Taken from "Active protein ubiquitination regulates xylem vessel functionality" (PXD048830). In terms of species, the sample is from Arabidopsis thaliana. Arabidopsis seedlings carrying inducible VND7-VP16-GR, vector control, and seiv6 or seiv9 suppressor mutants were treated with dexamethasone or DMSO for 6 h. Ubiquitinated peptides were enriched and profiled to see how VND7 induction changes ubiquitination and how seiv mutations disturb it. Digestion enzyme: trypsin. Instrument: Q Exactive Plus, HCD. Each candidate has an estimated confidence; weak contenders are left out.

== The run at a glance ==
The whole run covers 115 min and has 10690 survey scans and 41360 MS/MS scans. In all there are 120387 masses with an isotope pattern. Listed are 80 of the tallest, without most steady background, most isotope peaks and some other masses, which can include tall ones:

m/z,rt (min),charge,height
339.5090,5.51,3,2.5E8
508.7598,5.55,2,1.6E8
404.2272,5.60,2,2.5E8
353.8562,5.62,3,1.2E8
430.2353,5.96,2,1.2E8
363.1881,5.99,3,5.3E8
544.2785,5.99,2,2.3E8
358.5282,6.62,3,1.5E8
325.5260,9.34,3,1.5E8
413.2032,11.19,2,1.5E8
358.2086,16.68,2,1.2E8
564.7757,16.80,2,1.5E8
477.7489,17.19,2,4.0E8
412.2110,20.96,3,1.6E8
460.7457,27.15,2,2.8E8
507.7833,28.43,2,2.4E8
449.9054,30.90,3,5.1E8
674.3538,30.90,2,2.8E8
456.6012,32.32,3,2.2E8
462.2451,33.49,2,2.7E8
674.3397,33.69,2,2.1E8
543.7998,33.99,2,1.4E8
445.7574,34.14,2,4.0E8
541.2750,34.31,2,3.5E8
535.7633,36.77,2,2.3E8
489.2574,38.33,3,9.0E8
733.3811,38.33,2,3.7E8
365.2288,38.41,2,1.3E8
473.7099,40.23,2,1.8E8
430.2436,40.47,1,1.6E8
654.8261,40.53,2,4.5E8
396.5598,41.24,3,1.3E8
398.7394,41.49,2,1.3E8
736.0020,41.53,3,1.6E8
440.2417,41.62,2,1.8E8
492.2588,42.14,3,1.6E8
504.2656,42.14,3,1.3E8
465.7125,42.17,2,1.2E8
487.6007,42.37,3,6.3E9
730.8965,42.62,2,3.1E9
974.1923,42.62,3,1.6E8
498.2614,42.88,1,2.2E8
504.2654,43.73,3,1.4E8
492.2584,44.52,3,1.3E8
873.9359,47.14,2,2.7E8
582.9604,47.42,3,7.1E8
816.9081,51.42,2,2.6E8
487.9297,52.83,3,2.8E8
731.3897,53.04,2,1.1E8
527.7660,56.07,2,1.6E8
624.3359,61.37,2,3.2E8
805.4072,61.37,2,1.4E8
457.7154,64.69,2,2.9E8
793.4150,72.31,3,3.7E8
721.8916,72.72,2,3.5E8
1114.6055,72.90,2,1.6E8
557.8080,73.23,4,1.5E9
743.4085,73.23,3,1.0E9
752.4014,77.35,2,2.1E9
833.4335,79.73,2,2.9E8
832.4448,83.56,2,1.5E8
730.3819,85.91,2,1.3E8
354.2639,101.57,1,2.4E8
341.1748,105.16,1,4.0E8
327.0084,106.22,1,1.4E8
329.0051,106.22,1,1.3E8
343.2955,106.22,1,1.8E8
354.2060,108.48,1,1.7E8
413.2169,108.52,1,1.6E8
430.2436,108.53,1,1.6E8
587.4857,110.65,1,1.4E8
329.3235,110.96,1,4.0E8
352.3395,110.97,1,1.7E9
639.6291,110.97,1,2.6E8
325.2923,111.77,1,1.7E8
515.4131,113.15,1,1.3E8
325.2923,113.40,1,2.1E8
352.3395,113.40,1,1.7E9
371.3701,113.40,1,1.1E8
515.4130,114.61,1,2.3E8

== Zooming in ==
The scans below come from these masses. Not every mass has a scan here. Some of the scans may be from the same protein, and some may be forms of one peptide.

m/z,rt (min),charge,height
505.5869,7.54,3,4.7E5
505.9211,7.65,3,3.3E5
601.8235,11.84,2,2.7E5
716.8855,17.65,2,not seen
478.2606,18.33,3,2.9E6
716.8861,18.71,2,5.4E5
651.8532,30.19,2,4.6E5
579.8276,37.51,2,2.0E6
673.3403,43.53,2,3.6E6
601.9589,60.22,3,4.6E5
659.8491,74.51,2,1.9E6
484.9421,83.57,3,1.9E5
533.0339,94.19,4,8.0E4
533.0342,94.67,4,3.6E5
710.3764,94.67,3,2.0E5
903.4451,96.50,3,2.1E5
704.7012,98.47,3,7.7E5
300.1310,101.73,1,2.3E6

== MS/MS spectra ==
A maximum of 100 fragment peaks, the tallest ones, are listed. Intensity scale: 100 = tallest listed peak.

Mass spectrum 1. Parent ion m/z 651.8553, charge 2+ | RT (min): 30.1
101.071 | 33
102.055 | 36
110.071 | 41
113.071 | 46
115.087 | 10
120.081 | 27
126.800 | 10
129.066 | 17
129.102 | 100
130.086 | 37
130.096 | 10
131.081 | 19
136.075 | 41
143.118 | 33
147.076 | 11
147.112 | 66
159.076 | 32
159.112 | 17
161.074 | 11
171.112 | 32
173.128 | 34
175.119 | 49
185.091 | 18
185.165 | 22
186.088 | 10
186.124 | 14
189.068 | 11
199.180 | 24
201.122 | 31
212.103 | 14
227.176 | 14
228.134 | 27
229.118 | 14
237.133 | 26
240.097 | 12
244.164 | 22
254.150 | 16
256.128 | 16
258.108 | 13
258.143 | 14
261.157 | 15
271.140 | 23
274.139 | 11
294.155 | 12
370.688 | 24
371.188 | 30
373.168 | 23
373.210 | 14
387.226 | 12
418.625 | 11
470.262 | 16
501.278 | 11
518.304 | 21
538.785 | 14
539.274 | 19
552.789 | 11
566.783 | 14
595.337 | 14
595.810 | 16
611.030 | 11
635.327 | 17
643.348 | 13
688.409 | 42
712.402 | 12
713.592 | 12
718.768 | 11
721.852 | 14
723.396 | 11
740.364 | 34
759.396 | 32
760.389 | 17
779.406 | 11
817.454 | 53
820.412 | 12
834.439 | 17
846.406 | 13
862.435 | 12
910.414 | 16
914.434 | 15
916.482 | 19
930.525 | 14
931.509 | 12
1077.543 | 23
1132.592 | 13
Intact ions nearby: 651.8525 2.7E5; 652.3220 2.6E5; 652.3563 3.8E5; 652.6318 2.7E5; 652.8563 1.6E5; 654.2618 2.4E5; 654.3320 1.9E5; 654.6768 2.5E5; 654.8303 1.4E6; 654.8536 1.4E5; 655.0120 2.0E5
Marked peaks: {"102.055": "imm(E)", "143.118": "a2", "171.112": "b2", "175.119": "y1", "258.143": "b3", "373.168": "b4", "501.278": "y3-NH3", "518.304": "y3", "643.348": "parent-NH3 2+", "688.409": "y5", "817.454": "y6", "930.525": "y7", "1132.592": "y9"}
ID: VASDIEGITK[+114.0429]R
Probability correct: 99%
Could also be: nothing close
Protein: Disease resistance protein RPH8A (RPH8A, P59584) (or a close relative)

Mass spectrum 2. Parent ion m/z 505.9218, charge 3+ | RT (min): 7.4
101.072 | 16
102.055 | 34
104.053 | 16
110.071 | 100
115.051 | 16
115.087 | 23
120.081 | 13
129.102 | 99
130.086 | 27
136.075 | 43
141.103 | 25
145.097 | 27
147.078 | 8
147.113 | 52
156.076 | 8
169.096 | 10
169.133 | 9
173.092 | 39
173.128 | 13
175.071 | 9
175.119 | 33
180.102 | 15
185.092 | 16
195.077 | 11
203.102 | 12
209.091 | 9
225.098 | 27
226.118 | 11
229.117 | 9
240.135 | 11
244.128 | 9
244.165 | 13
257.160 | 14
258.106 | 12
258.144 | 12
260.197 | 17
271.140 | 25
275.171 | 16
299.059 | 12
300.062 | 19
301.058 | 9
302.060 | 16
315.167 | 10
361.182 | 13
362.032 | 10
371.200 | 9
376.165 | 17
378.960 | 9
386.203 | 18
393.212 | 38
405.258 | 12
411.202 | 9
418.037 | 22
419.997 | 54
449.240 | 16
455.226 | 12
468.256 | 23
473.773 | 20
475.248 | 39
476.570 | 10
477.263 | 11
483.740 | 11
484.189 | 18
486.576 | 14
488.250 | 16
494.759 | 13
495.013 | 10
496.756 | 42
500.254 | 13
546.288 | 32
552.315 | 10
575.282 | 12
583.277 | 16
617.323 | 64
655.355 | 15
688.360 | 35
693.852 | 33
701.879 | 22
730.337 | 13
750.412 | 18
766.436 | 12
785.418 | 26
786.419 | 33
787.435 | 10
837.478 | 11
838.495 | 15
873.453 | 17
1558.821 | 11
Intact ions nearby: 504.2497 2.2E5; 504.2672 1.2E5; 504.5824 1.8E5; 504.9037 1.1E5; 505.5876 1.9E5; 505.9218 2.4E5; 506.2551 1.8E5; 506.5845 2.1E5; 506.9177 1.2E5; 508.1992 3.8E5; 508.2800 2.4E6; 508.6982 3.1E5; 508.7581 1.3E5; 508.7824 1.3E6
Marked peaks: {"101.072": "imm(Q)", "102.055": "a1", "129.102": "y1-H2O", "130.086": "y1-NH3", "147.113": "y1", "203.102": "a2", "240.135": "int. PAA", "257.160": "y2-H2O", "258.144": "y2-NH3", "275.171": "y2", "386.203": "y3-H2O", "393.212": "y8 2+", "455.226": "b3-H2O", "475.248": "y4", "546.288": "y5", "583.277": "b4-H2O", "617.323": "y6", "688.360": "y7", "730.337": "b5", "785.418": "y8", "786.419": "y8 iso1"}
ID: ETK[+114.0429]QEPAAAAEQK with an M+1 precursor
Probability correct: 99%
Could also be: nothing close
Protein: CRAL-TRIO domain-containing protein (At1g01630, A0A178W2W3)

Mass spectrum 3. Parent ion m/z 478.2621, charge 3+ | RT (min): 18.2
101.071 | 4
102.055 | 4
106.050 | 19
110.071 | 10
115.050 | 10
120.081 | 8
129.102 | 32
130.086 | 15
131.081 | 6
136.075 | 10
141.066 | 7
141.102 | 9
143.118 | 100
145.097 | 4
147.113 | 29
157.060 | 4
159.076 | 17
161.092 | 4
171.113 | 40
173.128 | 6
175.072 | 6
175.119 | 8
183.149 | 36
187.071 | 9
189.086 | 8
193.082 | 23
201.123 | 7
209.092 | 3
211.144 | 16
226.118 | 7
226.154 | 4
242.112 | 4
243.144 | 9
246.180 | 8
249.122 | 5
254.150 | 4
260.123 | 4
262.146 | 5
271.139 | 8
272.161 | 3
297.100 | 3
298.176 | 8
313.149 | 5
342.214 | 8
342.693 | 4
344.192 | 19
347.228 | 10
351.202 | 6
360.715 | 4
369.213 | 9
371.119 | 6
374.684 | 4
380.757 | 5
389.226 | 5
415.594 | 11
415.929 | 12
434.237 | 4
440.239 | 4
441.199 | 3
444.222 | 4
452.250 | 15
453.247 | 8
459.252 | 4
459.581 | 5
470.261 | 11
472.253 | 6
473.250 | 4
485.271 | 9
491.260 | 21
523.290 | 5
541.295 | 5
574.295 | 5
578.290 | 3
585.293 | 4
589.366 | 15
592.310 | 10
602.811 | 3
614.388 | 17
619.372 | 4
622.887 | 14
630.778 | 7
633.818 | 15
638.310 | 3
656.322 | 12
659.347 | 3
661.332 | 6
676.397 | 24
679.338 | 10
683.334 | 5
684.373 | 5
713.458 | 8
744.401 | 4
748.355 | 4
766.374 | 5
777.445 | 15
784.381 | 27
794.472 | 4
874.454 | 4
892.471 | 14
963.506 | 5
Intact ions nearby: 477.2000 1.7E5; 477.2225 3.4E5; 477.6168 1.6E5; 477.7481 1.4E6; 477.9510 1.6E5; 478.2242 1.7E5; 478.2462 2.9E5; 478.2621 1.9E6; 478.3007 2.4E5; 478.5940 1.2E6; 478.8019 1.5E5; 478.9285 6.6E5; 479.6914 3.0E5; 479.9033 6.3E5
Marked peaks: {"129.102": "y1-H2O", "130.086": "y1-NH3", "147.113": "y1", "183.149": "a2", "211.144": "b2", "242.112": "int. SAT-H2O", "246.180": "y2", "254.150": "int. LSA-H2O", "260.123": "int. SAT", "272.161": "int. LSA", "298.176": "b3", "347.228": "y3", "351.202": "b4-H2O", "369.213": "b4", "389.226": "y6 2+", "452.250": "b5-H2O", "470.261": "b5", "472.253": "parent-H2O 3+", "473.250": "y8-H2O 2+", "523.290": "b6-H2O", "541.295": "b6", "585.293": "b11-H2O 2+", "589.366": "y4", "602.811": "y11-H2O 2+", "638.310": "b7-H2O", "656.322": "b7", "659.347": "y12-H2O 2+", "676.397": "y5", "777.445": "y6", "874.454": "y7-H2O", "892.471": "y7", "963.506": "y8"}
ID: PLSATADTSK[+114.0429]TVK
Probability correct: 90%
Could also be: nothing close
Protein: UDP-glucuronate 4-epimerase 6 (GAE6, Q9LIS3)

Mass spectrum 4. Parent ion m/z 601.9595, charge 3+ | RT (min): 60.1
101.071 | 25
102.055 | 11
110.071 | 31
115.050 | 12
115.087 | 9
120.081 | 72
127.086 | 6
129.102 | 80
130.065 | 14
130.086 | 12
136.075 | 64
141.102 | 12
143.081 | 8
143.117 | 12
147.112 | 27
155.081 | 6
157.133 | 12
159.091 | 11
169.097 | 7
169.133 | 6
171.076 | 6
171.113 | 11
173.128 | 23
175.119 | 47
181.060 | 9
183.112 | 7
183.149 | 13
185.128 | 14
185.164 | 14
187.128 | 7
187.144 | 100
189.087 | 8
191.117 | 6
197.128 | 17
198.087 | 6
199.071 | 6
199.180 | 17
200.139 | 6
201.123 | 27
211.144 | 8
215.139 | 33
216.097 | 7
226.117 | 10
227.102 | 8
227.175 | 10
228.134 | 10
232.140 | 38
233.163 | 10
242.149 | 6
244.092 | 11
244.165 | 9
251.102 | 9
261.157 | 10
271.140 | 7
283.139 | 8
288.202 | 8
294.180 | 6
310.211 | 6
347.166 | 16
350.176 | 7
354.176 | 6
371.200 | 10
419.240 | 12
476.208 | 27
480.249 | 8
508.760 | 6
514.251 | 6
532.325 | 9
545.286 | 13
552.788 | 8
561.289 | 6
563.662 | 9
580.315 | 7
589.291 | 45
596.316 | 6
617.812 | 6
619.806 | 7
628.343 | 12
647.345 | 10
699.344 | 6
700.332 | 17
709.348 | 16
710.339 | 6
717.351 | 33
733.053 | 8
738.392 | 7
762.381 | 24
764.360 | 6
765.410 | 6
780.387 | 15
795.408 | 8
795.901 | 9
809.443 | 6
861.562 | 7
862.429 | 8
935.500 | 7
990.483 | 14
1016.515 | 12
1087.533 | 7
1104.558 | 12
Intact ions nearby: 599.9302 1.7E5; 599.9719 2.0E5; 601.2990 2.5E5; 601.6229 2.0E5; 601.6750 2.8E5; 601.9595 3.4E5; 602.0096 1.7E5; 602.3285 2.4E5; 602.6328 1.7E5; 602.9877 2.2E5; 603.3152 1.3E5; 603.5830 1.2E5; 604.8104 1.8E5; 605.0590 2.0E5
Marked peaks: {"101.071": "a1", "102.055": "imm(E)", "175.119": "y1", "216.097": "a2", "244.092": "b2", "288.202": "y2", "419.240": "y3", "532.325": "y4", "647.345": "y5", "762.381": "y6", "780.387": "y12 2+", "990.483": "y8"}
ID: QDPETK[+114.0429]EVDDLMIR with an M+1 precursor
Probability correct: 90%
Could also be: nothing close
Protein: CRAL-TRIO domain-containing protein (At1g01630, A0A178W2W3)

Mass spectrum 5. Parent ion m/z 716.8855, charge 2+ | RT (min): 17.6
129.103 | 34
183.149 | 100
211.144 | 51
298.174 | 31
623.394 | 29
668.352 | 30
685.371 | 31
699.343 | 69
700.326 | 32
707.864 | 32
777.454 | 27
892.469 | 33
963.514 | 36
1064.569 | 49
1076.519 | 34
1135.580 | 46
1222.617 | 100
Same neutral mass as scan 3, in a different charge state. The peaks in common include scan 3's b2, b3, y6, y7 and y8.
Marked peaks: {"129.103": "y1-H2O", "183.149": "a2", "211.144": "b2", "298.174": "b3", "668.352": "y12 2+", "777.454": "y6", "892.469": "y7", "963.514": "y8", "1064.569": "y9", "1135.580": "y10", "1222.617": "y11"}
ID: PLSATADTSK[+114.0429]TVK
Probability correct: 90%
Could also be: PLSATADTSKTVK[+114.0429] (5%)
These differ only in where the modification sits.
Protein: UDP-glucuronate 4-epimerase 6 (GAE6, Q9LIS3)

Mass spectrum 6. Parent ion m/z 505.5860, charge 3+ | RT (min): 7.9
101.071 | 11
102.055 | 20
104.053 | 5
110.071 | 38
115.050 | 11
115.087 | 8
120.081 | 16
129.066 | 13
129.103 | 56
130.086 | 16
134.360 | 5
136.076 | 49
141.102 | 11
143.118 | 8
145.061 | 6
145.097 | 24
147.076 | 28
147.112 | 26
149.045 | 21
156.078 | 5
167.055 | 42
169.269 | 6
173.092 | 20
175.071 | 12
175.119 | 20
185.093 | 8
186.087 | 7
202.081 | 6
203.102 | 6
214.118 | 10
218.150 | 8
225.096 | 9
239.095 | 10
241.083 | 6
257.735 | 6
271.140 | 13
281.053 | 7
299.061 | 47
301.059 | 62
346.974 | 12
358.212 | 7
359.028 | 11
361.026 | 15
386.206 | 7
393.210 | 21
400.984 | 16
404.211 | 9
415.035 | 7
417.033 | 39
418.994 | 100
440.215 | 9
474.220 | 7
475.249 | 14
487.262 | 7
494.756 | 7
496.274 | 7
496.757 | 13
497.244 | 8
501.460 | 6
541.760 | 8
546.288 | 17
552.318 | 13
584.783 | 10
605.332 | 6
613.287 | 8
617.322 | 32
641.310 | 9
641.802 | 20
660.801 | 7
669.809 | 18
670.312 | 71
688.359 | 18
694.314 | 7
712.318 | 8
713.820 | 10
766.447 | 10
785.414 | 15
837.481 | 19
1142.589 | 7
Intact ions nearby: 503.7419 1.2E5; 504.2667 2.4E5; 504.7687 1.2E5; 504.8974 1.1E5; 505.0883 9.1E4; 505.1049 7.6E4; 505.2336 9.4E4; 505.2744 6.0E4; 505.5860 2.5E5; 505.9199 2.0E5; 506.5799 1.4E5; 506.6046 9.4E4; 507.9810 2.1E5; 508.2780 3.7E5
Marked peaks: {"101.071": "imm(Q)", "102.055": "a1", "129.103": "y1-H2O", "130.086": "y1-NH3", "147.112": "y1", "203.102": "a2", "386.206": "y3-H2O", "393.210": "y8 2+", "404.211": "y3", "475.249": "y4", "546.288": "y5", "617.322": "y6", "688.359": "y7", "712.318": "b5-H2O", "785.414": "y8"}
ID: ETK[+114.0429]QEPAAAAEQK
Probability correct: 98%
Could also be: nothing close
Protein: CRAL-TRIO domain-containing protein (At1g01630, A0A178W2W3)

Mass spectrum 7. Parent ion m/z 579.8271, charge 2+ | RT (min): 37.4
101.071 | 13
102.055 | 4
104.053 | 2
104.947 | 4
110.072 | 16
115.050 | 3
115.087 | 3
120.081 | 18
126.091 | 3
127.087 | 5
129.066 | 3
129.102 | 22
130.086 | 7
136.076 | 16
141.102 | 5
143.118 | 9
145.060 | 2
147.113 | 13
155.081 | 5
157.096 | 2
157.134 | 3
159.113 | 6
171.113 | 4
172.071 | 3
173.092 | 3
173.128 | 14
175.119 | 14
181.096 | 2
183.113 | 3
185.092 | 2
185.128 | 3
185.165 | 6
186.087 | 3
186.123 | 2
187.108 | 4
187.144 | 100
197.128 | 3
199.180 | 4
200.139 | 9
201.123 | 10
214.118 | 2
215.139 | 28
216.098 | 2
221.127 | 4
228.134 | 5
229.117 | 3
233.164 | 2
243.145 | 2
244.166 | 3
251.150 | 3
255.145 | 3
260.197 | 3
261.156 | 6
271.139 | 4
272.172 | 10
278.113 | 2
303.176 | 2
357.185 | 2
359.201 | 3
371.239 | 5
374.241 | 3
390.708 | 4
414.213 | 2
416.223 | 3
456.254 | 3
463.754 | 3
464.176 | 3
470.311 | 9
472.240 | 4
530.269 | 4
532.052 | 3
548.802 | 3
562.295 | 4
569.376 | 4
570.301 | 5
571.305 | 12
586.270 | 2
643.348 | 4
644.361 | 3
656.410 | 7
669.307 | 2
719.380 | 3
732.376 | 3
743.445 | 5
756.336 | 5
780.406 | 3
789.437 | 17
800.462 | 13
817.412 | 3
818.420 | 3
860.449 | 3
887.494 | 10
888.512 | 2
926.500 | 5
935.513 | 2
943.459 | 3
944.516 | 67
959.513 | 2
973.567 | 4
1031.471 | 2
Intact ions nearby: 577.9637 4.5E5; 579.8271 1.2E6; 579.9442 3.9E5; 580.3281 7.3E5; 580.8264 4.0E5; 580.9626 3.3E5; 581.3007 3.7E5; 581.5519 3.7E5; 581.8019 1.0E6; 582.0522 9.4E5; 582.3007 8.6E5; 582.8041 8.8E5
Marked peaks: {"143.118": "int. LG-CO", "145.060": "int. GS", "159.113": "int. SV-CO", "171.113": "int. LG", "175.119": "y1", "187.108": "int. SV", "187.144": "a2", "197.128": "b2-H2O", "215.139": "b2", "244.166": "a3", "255.145": "y2-NH3", "272.172": "y2", "371.239": "y3", "463.754": "y10-H2O 2+", "470.311": "y4", "569.376": "y5", "656.410": "y6", "743.445": "y7", "800.462": "y8", "926.500": "y10-H2O", "944.516": "y10"}
ID: TLGSGSSVVVPR
Probability correct: 99%
Could also be: nothing close
Protein: Ubiquitin-conjugating enzyme E2 variant 1C (UEV1C, Q9SJ44)

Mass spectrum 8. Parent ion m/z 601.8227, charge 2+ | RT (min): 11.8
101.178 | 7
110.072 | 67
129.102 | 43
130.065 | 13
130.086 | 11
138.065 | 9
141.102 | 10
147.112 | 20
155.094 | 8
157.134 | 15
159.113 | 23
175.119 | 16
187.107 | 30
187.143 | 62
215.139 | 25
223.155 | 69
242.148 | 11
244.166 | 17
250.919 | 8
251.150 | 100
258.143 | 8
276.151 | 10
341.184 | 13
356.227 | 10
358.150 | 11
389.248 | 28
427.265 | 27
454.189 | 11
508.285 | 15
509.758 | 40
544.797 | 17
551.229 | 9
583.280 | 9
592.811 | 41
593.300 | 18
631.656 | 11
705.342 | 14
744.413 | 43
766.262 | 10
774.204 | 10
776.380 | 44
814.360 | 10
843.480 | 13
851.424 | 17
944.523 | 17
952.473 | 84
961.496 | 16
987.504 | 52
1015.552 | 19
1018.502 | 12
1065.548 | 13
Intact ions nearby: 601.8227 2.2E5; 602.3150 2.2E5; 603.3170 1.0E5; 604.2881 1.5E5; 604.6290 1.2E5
Marked peaks: {"129.102": "y1-H2O", "130.086": "y1-NH3", "147.112": "y1", "157.134": "a2", "258.143": "y2-H2O", "276.151": "y2", "341.184": "b7-H2O 2+", "427.265": "b3", "509.758": "y9 2+", "592.811": "parent-H2O 2+", "593.300": "parent-NH3 2+", "705.342": "y7", "776.380": "y8", "1018.502": "y9"}
ID: ALK[+114.0429]ASGGDIEK
Probability correct: 85%
Could also be: nothing close
Protein: Ubiquitin carboxyl-terminal hydrolase 14 (UBP14, Q8L6Y1)

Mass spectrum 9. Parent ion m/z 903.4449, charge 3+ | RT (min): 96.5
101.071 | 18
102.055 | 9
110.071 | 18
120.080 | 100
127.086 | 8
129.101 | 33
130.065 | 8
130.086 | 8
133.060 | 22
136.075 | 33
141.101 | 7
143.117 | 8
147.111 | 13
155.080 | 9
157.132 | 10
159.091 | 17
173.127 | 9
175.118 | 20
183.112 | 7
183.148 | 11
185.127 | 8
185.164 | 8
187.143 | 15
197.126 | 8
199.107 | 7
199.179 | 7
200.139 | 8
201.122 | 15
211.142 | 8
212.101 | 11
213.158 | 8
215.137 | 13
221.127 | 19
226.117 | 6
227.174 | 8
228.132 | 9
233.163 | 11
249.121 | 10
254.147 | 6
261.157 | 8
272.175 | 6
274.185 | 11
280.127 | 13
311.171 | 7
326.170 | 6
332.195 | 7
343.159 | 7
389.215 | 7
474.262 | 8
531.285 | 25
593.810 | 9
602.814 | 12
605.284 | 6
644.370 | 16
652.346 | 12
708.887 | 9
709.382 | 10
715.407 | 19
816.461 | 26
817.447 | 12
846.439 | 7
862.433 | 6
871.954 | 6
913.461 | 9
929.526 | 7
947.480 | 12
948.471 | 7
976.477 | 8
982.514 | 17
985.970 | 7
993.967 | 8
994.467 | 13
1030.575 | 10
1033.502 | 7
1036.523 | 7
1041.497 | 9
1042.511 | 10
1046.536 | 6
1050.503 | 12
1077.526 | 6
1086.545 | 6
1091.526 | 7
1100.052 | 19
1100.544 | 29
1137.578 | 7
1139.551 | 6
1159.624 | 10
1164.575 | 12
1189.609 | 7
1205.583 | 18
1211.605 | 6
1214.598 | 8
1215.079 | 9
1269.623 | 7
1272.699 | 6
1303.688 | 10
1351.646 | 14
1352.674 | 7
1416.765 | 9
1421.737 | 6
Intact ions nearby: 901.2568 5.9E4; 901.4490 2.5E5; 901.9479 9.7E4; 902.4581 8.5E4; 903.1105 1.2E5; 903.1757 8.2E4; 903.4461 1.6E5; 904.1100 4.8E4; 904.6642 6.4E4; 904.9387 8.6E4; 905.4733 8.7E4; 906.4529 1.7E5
Marked peaks: {"101.071": "imm(Q)", "102.055": "imm(E)", "110.071": "imm(H)", "120.080": "imm(F)", "127.086": "a2", "133.060": "y1", "155.080": "b2", "159.091": "imm(W)", "280.127": "y2", "993.967": "b17 2+", "994.467": "b17 2+ iso1", "1036.523": "b9", "1041.497": "b18-H2O 2+", "1050.503": "b18 2+", "1091.526": "b19-NH3 2+", "1100.052": "b19 2+", "1139.551": "y19 2+", "1164.575": "b20 2+", "1215.079": "b21 2+", "1351.646": "b12"}
ID: GPFENLLQHLSDPWHNTIVQ[+0.9840]TFN
Probability correct: 45%
Could also be: GPFENLLQHLSDPWHNTIVQTFN with an M+1 precursor (40%)
A deamidated peptide is hard to tell from a heavier isotope of the unmodified one.
Protein: Chlorophyll a-b binding protein 4, chloroplastic (LHCA4, P27521)

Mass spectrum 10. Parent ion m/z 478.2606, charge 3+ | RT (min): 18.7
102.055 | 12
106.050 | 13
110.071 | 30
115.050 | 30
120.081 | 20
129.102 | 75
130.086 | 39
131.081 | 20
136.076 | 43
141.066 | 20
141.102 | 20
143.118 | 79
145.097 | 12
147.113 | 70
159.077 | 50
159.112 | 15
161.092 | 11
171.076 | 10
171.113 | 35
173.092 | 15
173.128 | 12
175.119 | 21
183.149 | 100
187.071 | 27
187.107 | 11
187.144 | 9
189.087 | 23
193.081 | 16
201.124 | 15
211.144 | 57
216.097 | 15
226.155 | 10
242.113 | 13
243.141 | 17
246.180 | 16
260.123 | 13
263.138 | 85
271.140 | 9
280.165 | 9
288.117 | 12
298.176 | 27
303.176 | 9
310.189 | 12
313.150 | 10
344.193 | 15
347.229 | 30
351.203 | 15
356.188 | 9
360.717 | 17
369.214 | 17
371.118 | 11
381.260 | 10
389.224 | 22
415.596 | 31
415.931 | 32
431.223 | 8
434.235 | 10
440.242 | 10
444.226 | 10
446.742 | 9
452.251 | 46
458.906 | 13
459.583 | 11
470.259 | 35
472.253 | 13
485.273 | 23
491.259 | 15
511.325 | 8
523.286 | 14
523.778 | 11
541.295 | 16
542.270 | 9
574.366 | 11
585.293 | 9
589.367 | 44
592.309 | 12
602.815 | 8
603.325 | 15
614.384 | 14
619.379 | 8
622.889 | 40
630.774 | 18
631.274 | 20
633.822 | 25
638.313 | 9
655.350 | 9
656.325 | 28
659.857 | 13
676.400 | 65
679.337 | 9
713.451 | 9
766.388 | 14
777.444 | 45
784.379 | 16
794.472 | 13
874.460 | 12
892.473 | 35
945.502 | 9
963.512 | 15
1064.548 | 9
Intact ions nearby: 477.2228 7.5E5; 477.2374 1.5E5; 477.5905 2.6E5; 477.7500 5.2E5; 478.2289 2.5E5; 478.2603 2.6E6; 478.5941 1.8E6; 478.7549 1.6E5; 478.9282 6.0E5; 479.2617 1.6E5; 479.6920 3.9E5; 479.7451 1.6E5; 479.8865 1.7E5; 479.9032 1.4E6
The same neutral mass as scan 5, in a different charge state. The peaks in common include that scan's b2, b3, y6, y7, y8 and y9.
Marked peaks: {"129.102": "y1-H2O", "130.086": "y1-NH3", "147.113": "y1", "183.149": "a2", "211.144": "b2", "242.113": "int. SAT-H2O", "246.180": "y2", "260.123": "int. SAT", "280.165": "b3-H2O", "288.117": "int. TAD", "298.176": "b3", "347.229": "y3", "351.203": "b4-H2O", "369.214": "b4", "389.224": "y6 2+", "431.223": "int. TSK[+114.0429]", "446.742": "y7 2+", "452.251": "b5-H2O", "470.259": "b5", "472.253": "parent-H2O 3+", "523.286": "b6-H2O", "523.778": "y9-H2O 2+", "541.295": "b6", "585.293": "b11-H2O 2+", "589.367": "y4", "602.815": "y11-H2O 2+", "638.313": "b7-H2O", "656.325": "b7", "676.400": "y5", "777.444": "y6", "874.460": "y7-H2O", "892.473": "y7", "945.502": "y8-H2O", "963.512": "y8", "1064.548": "y9"}
ID: PLSATADTSK[+114.0429]TVK
Probability correct: 99%
Could also be: nothing close
Protein: UDP-glucuronate 4-epimerase 6 (GAE6, Q9LIS3)

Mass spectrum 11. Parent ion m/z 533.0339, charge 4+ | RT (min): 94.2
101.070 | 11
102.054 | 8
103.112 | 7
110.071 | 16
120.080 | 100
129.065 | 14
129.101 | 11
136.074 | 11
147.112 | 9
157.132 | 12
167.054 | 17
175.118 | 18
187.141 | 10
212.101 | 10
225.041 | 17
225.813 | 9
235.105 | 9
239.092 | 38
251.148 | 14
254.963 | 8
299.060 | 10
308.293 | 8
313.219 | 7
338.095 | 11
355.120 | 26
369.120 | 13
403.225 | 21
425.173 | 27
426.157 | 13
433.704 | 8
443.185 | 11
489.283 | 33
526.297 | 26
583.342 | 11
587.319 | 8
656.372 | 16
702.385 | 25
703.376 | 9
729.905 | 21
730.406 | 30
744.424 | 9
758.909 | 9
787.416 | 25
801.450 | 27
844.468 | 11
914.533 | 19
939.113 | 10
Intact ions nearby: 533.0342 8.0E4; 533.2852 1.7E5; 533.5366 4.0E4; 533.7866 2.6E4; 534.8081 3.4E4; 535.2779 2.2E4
Marked peaks: {"101.070": "a1", "102.054": "imm(E)", "110.071": "imm(H)", "120.080": "imm(F)", "175.118": "y1", "251.148": "int. LH", "355.120": "b3-NH3", "403.225": "y3", "425.173": "b4-H2O", "426.157": "b4-NH3", "443.185": "b4", "526.297": "y8 2+", "656.372": "y10 2+", "702.385": "y5", "729.905": "y11 2+", "730.406": "y11 2+ iso1", "787.416": "y12 2+", "801.450": "y6", "914.533": "y7"}
ID: QQDALDFFLHLVGK[+114.0429]VER
Probability correct: 99%
Could also be: nothing close
Protein: Ubiquitin carboxyl-terminal hydrolase 14 (UBP14, Q8L6Y1)

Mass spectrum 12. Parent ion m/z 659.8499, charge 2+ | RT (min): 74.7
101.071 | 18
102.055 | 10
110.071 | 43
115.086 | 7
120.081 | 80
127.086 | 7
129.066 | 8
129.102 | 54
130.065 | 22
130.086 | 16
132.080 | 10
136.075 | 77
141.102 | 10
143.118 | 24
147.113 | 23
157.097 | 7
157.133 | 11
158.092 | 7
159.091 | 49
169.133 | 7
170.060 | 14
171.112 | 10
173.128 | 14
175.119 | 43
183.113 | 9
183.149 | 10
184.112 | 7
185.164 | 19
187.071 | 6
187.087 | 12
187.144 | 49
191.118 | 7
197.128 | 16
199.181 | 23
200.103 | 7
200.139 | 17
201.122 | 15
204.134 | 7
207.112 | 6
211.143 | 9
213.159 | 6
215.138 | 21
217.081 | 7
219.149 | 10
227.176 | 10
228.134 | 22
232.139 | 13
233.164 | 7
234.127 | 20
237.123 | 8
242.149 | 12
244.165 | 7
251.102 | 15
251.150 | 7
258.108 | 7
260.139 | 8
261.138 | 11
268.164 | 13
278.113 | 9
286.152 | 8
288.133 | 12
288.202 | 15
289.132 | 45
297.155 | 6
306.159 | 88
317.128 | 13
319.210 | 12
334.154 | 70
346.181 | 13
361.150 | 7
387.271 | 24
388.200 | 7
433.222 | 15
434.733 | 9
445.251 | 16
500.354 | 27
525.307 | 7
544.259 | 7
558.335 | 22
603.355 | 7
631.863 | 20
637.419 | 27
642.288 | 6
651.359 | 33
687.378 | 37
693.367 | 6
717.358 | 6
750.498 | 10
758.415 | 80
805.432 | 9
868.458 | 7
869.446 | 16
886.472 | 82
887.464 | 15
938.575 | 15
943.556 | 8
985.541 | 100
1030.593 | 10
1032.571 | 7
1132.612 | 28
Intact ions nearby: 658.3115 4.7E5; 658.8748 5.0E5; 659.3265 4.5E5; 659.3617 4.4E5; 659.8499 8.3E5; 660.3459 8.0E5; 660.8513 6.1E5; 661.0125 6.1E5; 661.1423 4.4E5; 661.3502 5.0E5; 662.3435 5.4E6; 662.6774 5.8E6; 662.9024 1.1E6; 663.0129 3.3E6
Marked peaks: {"101.071": "imm(Q)", "102.055": "imm(E)", "120.081": "imm(F)", "158.092": "y1-NH3", "159.091": "imm(W)", "175.119": "y1", "232.139": "y2", "306.159": "a2", "334.154": "b2", "346.181": "y3", "433.222": "b3", "434.733": "y8-H2O 2+", "445.251": "y4", "544.259": "b4-NH3", "558.335": "y5", "687.378": "y6", "758.415": "y7", "868.458": "y8-H2O", "869.446": "y8-NH3", "886.472": "y8", "985.541": "y9", "1132.612": "y10"}
ID: WFVQAELVNGR
Probability correct: 99%
Could also be: nothing close
Protein: Chlorophyll a-b binding protein 4, chloroplastic (LHCA4, P27521)

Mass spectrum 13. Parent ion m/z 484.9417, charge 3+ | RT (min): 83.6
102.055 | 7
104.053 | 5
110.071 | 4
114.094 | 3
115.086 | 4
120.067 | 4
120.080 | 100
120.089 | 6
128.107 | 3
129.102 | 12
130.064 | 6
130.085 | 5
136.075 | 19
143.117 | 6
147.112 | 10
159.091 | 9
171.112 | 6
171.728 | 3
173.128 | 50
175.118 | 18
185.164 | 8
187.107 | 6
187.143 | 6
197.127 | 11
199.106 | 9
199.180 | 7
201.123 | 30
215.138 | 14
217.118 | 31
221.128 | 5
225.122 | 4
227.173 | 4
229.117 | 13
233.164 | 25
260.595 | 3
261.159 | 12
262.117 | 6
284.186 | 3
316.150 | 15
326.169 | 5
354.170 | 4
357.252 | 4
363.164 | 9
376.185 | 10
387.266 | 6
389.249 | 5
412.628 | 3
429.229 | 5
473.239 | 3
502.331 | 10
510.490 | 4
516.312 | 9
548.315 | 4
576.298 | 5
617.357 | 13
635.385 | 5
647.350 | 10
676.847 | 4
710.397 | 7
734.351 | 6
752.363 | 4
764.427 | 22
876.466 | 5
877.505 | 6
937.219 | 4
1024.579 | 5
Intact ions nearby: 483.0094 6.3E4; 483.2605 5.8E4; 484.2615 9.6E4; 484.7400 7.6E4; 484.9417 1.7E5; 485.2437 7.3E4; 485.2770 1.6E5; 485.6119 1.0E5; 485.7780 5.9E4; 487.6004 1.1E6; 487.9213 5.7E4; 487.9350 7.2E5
Marked peaks: {"120.080": "imm(F)", "129.102": "y1-H2O", "130.085": "y1-NH3", "147.112": "y1", "173.128": "a2", "201.123": "b2", "229.117": "int. LD", "233.164": "int. IF-CO", "261.159": "int. IF", "316.150": "b3", "376.185": "int. DIF", "389.249": "y2", "429.229": "b4", "502.331": "y3", "576.298": "b5", "617.357": "y4", "764.427": "y5", "877.505": "y6", "1024.579": "y7"}
ID: SLDIFIFDLK[+114.0429]K
Probability correct: 99%
Could also be: nothing close
Protein: G-type lectin S-receptor-like serine/threonine-protein kinase At1g61360 (At1g61360, O64784)

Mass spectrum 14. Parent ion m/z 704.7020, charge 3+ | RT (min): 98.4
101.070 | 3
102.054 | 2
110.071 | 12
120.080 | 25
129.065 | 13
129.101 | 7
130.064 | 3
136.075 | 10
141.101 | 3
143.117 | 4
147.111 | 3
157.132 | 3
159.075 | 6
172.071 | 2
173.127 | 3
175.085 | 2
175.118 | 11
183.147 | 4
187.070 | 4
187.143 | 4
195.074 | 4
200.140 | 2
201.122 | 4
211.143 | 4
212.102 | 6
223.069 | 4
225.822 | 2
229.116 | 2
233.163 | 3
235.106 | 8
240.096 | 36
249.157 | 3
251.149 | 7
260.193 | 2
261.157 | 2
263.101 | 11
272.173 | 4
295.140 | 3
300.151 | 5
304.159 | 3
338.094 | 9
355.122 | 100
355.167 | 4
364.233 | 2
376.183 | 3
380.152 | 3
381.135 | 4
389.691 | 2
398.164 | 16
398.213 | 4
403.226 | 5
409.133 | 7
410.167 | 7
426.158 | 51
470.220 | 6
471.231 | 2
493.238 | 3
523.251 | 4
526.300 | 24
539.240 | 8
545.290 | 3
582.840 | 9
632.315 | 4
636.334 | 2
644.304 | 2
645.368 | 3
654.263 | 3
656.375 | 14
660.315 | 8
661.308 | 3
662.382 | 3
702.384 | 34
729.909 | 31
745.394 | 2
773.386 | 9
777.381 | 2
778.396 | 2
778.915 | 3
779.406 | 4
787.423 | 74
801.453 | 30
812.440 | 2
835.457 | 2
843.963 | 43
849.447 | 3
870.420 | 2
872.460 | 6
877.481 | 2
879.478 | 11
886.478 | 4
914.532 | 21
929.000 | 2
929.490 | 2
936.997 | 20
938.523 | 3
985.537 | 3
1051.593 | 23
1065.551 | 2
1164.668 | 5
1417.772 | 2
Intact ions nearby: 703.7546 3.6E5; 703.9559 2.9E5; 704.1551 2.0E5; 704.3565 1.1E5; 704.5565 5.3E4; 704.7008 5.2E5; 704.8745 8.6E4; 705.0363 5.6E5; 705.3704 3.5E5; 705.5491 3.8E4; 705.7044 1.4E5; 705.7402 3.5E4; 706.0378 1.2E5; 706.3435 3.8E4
Compared with scan 11, the neutral mass is about 17.02 Da lighter. The peaks in common include scan 11's y3, y5, y6, y7, y8 2+, y10 2+, y11 2+ and y12 2+. Moved by the same mass: that scan's b4 to 426.158.
Marked peaks: {"101.070": "imm(Q)", "102.054": "imm(E)", "110.071": "imm(H)", "120.080": "imm(F)", "159.075": "int. DA-CO", "175.118": "y1", "187.070": "int. DA", "201.122": "int. LD-CO", "212.102": "a2", "223.069": "b2-NH3", "229.116": "int. LD", "233.163": "int. FL-CO", "235.106": "int. DF-CO", "240.096": "b2", "251.149": "int. LH", "261.157": "int. FL", "263.101": "int. DF", "295.140": "int. FF", "300.151": "int. DAL", "304.159": "y2", "338.094": "b3-NH3", "355.122": "b3", "364.233": "int. LHL", "376.183": "int. LDF", "398.164": "a4", "398.213": "int. FLH", "403.226": "y3", "409.133": "b4-NH3", "410.167": "int. DFF", "426.158": "b4", "523.251": "int. LDFF", "526.300": "y8 2+", "539.240": "b5", "582.840": "y9 2+", "645.368": "y4", "654.263": "b6", "656.375": "y10 2+", "702.384": "y5", "729.909": "y11 2+", "778.915": "y12-NH3 2+", "787.423": "y12 2+", "801.453": "y6", "835.457": "y13-NH3 2+", "843.963": "y13 2+", "879.478": "y14 2+", "914.532": "y7", "936.997": "y15 2+", "1051.593": "y8", "1164.668": "y9"}
ID: [-17.0265]-QQDALDFFLHLVGK[+114.0429]VER
Probability correct: 99%
Could also be: nothing close
Protein: Ubiquitin carboxyl-terminal hydrolase 14 (UBP14, Q8L6Y1)

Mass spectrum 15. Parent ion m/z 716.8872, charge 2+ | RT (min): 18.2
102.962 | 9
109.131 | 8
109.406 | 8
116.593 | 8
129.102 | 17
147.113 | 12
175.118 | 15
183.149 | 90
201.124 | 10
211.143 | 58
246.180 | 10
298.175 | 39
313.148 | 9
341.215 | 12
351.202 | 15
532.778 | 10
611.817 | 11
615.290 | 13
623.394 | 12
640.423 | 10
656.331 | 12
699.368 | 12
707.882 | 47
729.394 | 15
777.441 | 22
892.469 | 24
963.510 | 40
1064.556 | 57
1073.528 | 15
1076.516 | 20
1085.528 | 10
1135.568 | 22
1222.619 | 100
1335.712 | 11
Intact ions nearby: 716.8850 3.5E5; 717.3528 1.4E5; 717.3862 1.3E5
Same neutral mass as scan 10, at another charge. The peaks in common include that scan's b3, b7, y1, y2, y6, y7, y8 and y9.
Marked peaks: {"129.102": "y1-H2O", "147.113": "y1", "183.149": "a2", "201.124": "int. LS", "211.143": "b2", "246.180": "y2", "298.175": "b3", "351.202": "b4-H2O", "532.778": "y9 2+", "611.817": "y11 2+", "656.331": "b7", "707.882": "parent-H2O 2+", "777.441": "y6", "892.469": "y7", "963.510": "y8", "1064.556": "y9", "1222.619": "y11", "1335.712": "y12"}
ID: PLSATADTSK[+114.0429]TVK
Probability correct: 99%
Could also be: nothing close
Protein: UDP-glucuronate 4-epimerase 6 (GAE6, Q9LIS3)

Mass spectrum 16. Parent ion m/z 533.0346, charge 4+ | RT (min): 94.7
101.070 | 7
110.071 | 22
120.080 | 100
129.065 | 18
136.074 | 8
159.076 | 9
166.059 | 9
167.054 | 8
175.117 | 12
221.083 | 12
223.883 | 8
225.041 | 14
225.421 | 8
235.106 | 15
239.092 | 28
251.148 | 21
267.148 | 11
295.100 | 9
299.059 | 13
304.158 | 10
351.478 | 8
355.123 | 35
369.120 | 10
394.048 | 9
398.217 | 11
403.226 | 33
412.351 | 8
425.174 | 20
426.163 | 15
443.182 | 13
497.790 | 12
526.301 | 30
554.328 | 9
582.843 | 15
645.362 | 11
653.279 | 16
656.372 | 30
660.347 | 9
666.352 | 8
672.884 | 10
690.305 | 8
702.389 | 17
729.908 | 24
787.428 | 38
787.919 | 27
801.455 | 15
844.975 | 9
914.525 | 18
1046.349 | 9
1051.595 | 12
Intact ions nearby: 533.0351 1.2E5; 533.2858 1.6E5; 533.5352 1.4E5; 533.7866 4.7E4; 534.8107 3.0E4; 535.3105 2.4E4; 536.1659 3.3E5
The same precursor as scan 11. The peaks in common include that scan's y3, y5, y6, y7, y8 2+, y10 2+, y11 2+ and y12 2+.
Marked peaks: {"101.070": "a1", "110.071": "imm(H)", "120.080": "imm(F)", "175.117": "y1", "251.148": "int. LH", "304.158": "y2", "355.123": "b3-NH3", "398.217": "int. FLH", "403.226": "y3", "425.174": "b4-H2O", "426.163": "b4-NH3", "443.182": "b4", "526.301": "y8 2+", "582.843": "y9 2+", "645.362": "y4", "653.279": "b6-H2O", "656.372": "y10 2+", "702.389": "y5", "729.908": "y11 2+", "787.428": "y12 2+", "801.455": "y6", "914.525": "y7", "1051.595": "y8"}
ID: QQDALDFFLHLVGK[+114.0429]VER
Probability correct: 99%
Could also be: nothing close
Protein: Ubiquitin carboxyl-terminal hydrolase 14 (UBP14, Q8L6Y1)

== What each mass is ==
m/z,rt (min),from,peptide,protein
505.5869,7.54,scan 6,ETK[+114.0429]QEPAAAAEQK,CRAL-TRIO domain-containing protein (A0A178W2W3)
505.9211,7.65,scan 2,ETK[+114.0429]QEPAAAAEQK with an M+1 precursor,CRAL-TRIO domain-containing protein (A0A178W2W3)
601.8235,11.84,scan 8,ALK[+114.0429]ASGGDIEK,UBP14
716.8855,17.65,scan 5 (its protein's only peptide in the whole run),PLSATADTSK[+114.0429]TVK (site uncertain),GAE6 (rests on one peptide)
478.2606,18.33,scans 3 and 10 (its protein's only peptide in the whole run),PLSATADTSK[+114.0429]TVK,GAE6 (rests on one peptide)
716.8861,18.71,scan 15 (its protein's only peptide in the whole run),PLSATADTSK[+114.0429]TVK,GAE6 (rests on one peptide)
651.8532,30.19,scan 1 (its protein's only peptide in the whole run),VASDIEGITK[+114.0429]R,RPH8A (or a close relative) (rests on one peptide)
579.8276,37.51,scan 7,TLGSGSSVVVPR,UEV1C
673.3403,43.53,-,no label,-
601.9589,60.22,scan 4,QDPETK[+114.0429]EVDDLMIR with an M+1 precursor,CRAL-TRIO domain-containing protein (A0A178W2W3)
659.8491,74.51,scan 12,WFVQAELVNGR,LHCA4
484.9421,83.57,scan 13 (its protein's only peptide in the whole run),SLDIFIFDLK[+114.0429]K,At1g61360 (rests on one peptide)
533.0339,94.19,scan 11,QQDALDFFLHLVGK[+114.0429]VER,UBP14
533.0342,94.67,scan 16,QQDALDFFLHLVGK[+114.0429]VER,UBP14
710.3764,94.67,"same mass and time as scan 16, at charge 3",QQDALDFFLHLVGK[+114.0429]VER,UBP14
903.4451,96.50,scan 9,GPFENLLQHLSDPWHNTIVQ[+0.9840]TFN (uncertain),LHCA4
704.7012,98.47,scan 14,[-17.0265]-QQDALDFFLHLVGK[+114.0429]VER,UBP14
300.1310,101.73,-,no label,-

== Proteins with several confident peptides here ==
- Scans 2, 4 and 6: 2 peptides of CRAL-TRIO domain-containing protein (At1g01630, A0A178W2W3). These scans cover residues 5-17 and 41-54 of its 255 residues.
- Scans 8, 11, 14 and 16: 2 peptides of Ubiquitin carboxyl-terminal hydrolase 14 (UBP14, Q8L6Y1). These scans cover residues 413-429 and 692-702 of its 797 residues.
- Scans 9 and 12: 2 peptides of Chlorophyll a-b binding protein 4, chloroplastic (LHCA4, P27521). These scans cover residues 91-101 and 229-251 of its 251 residues.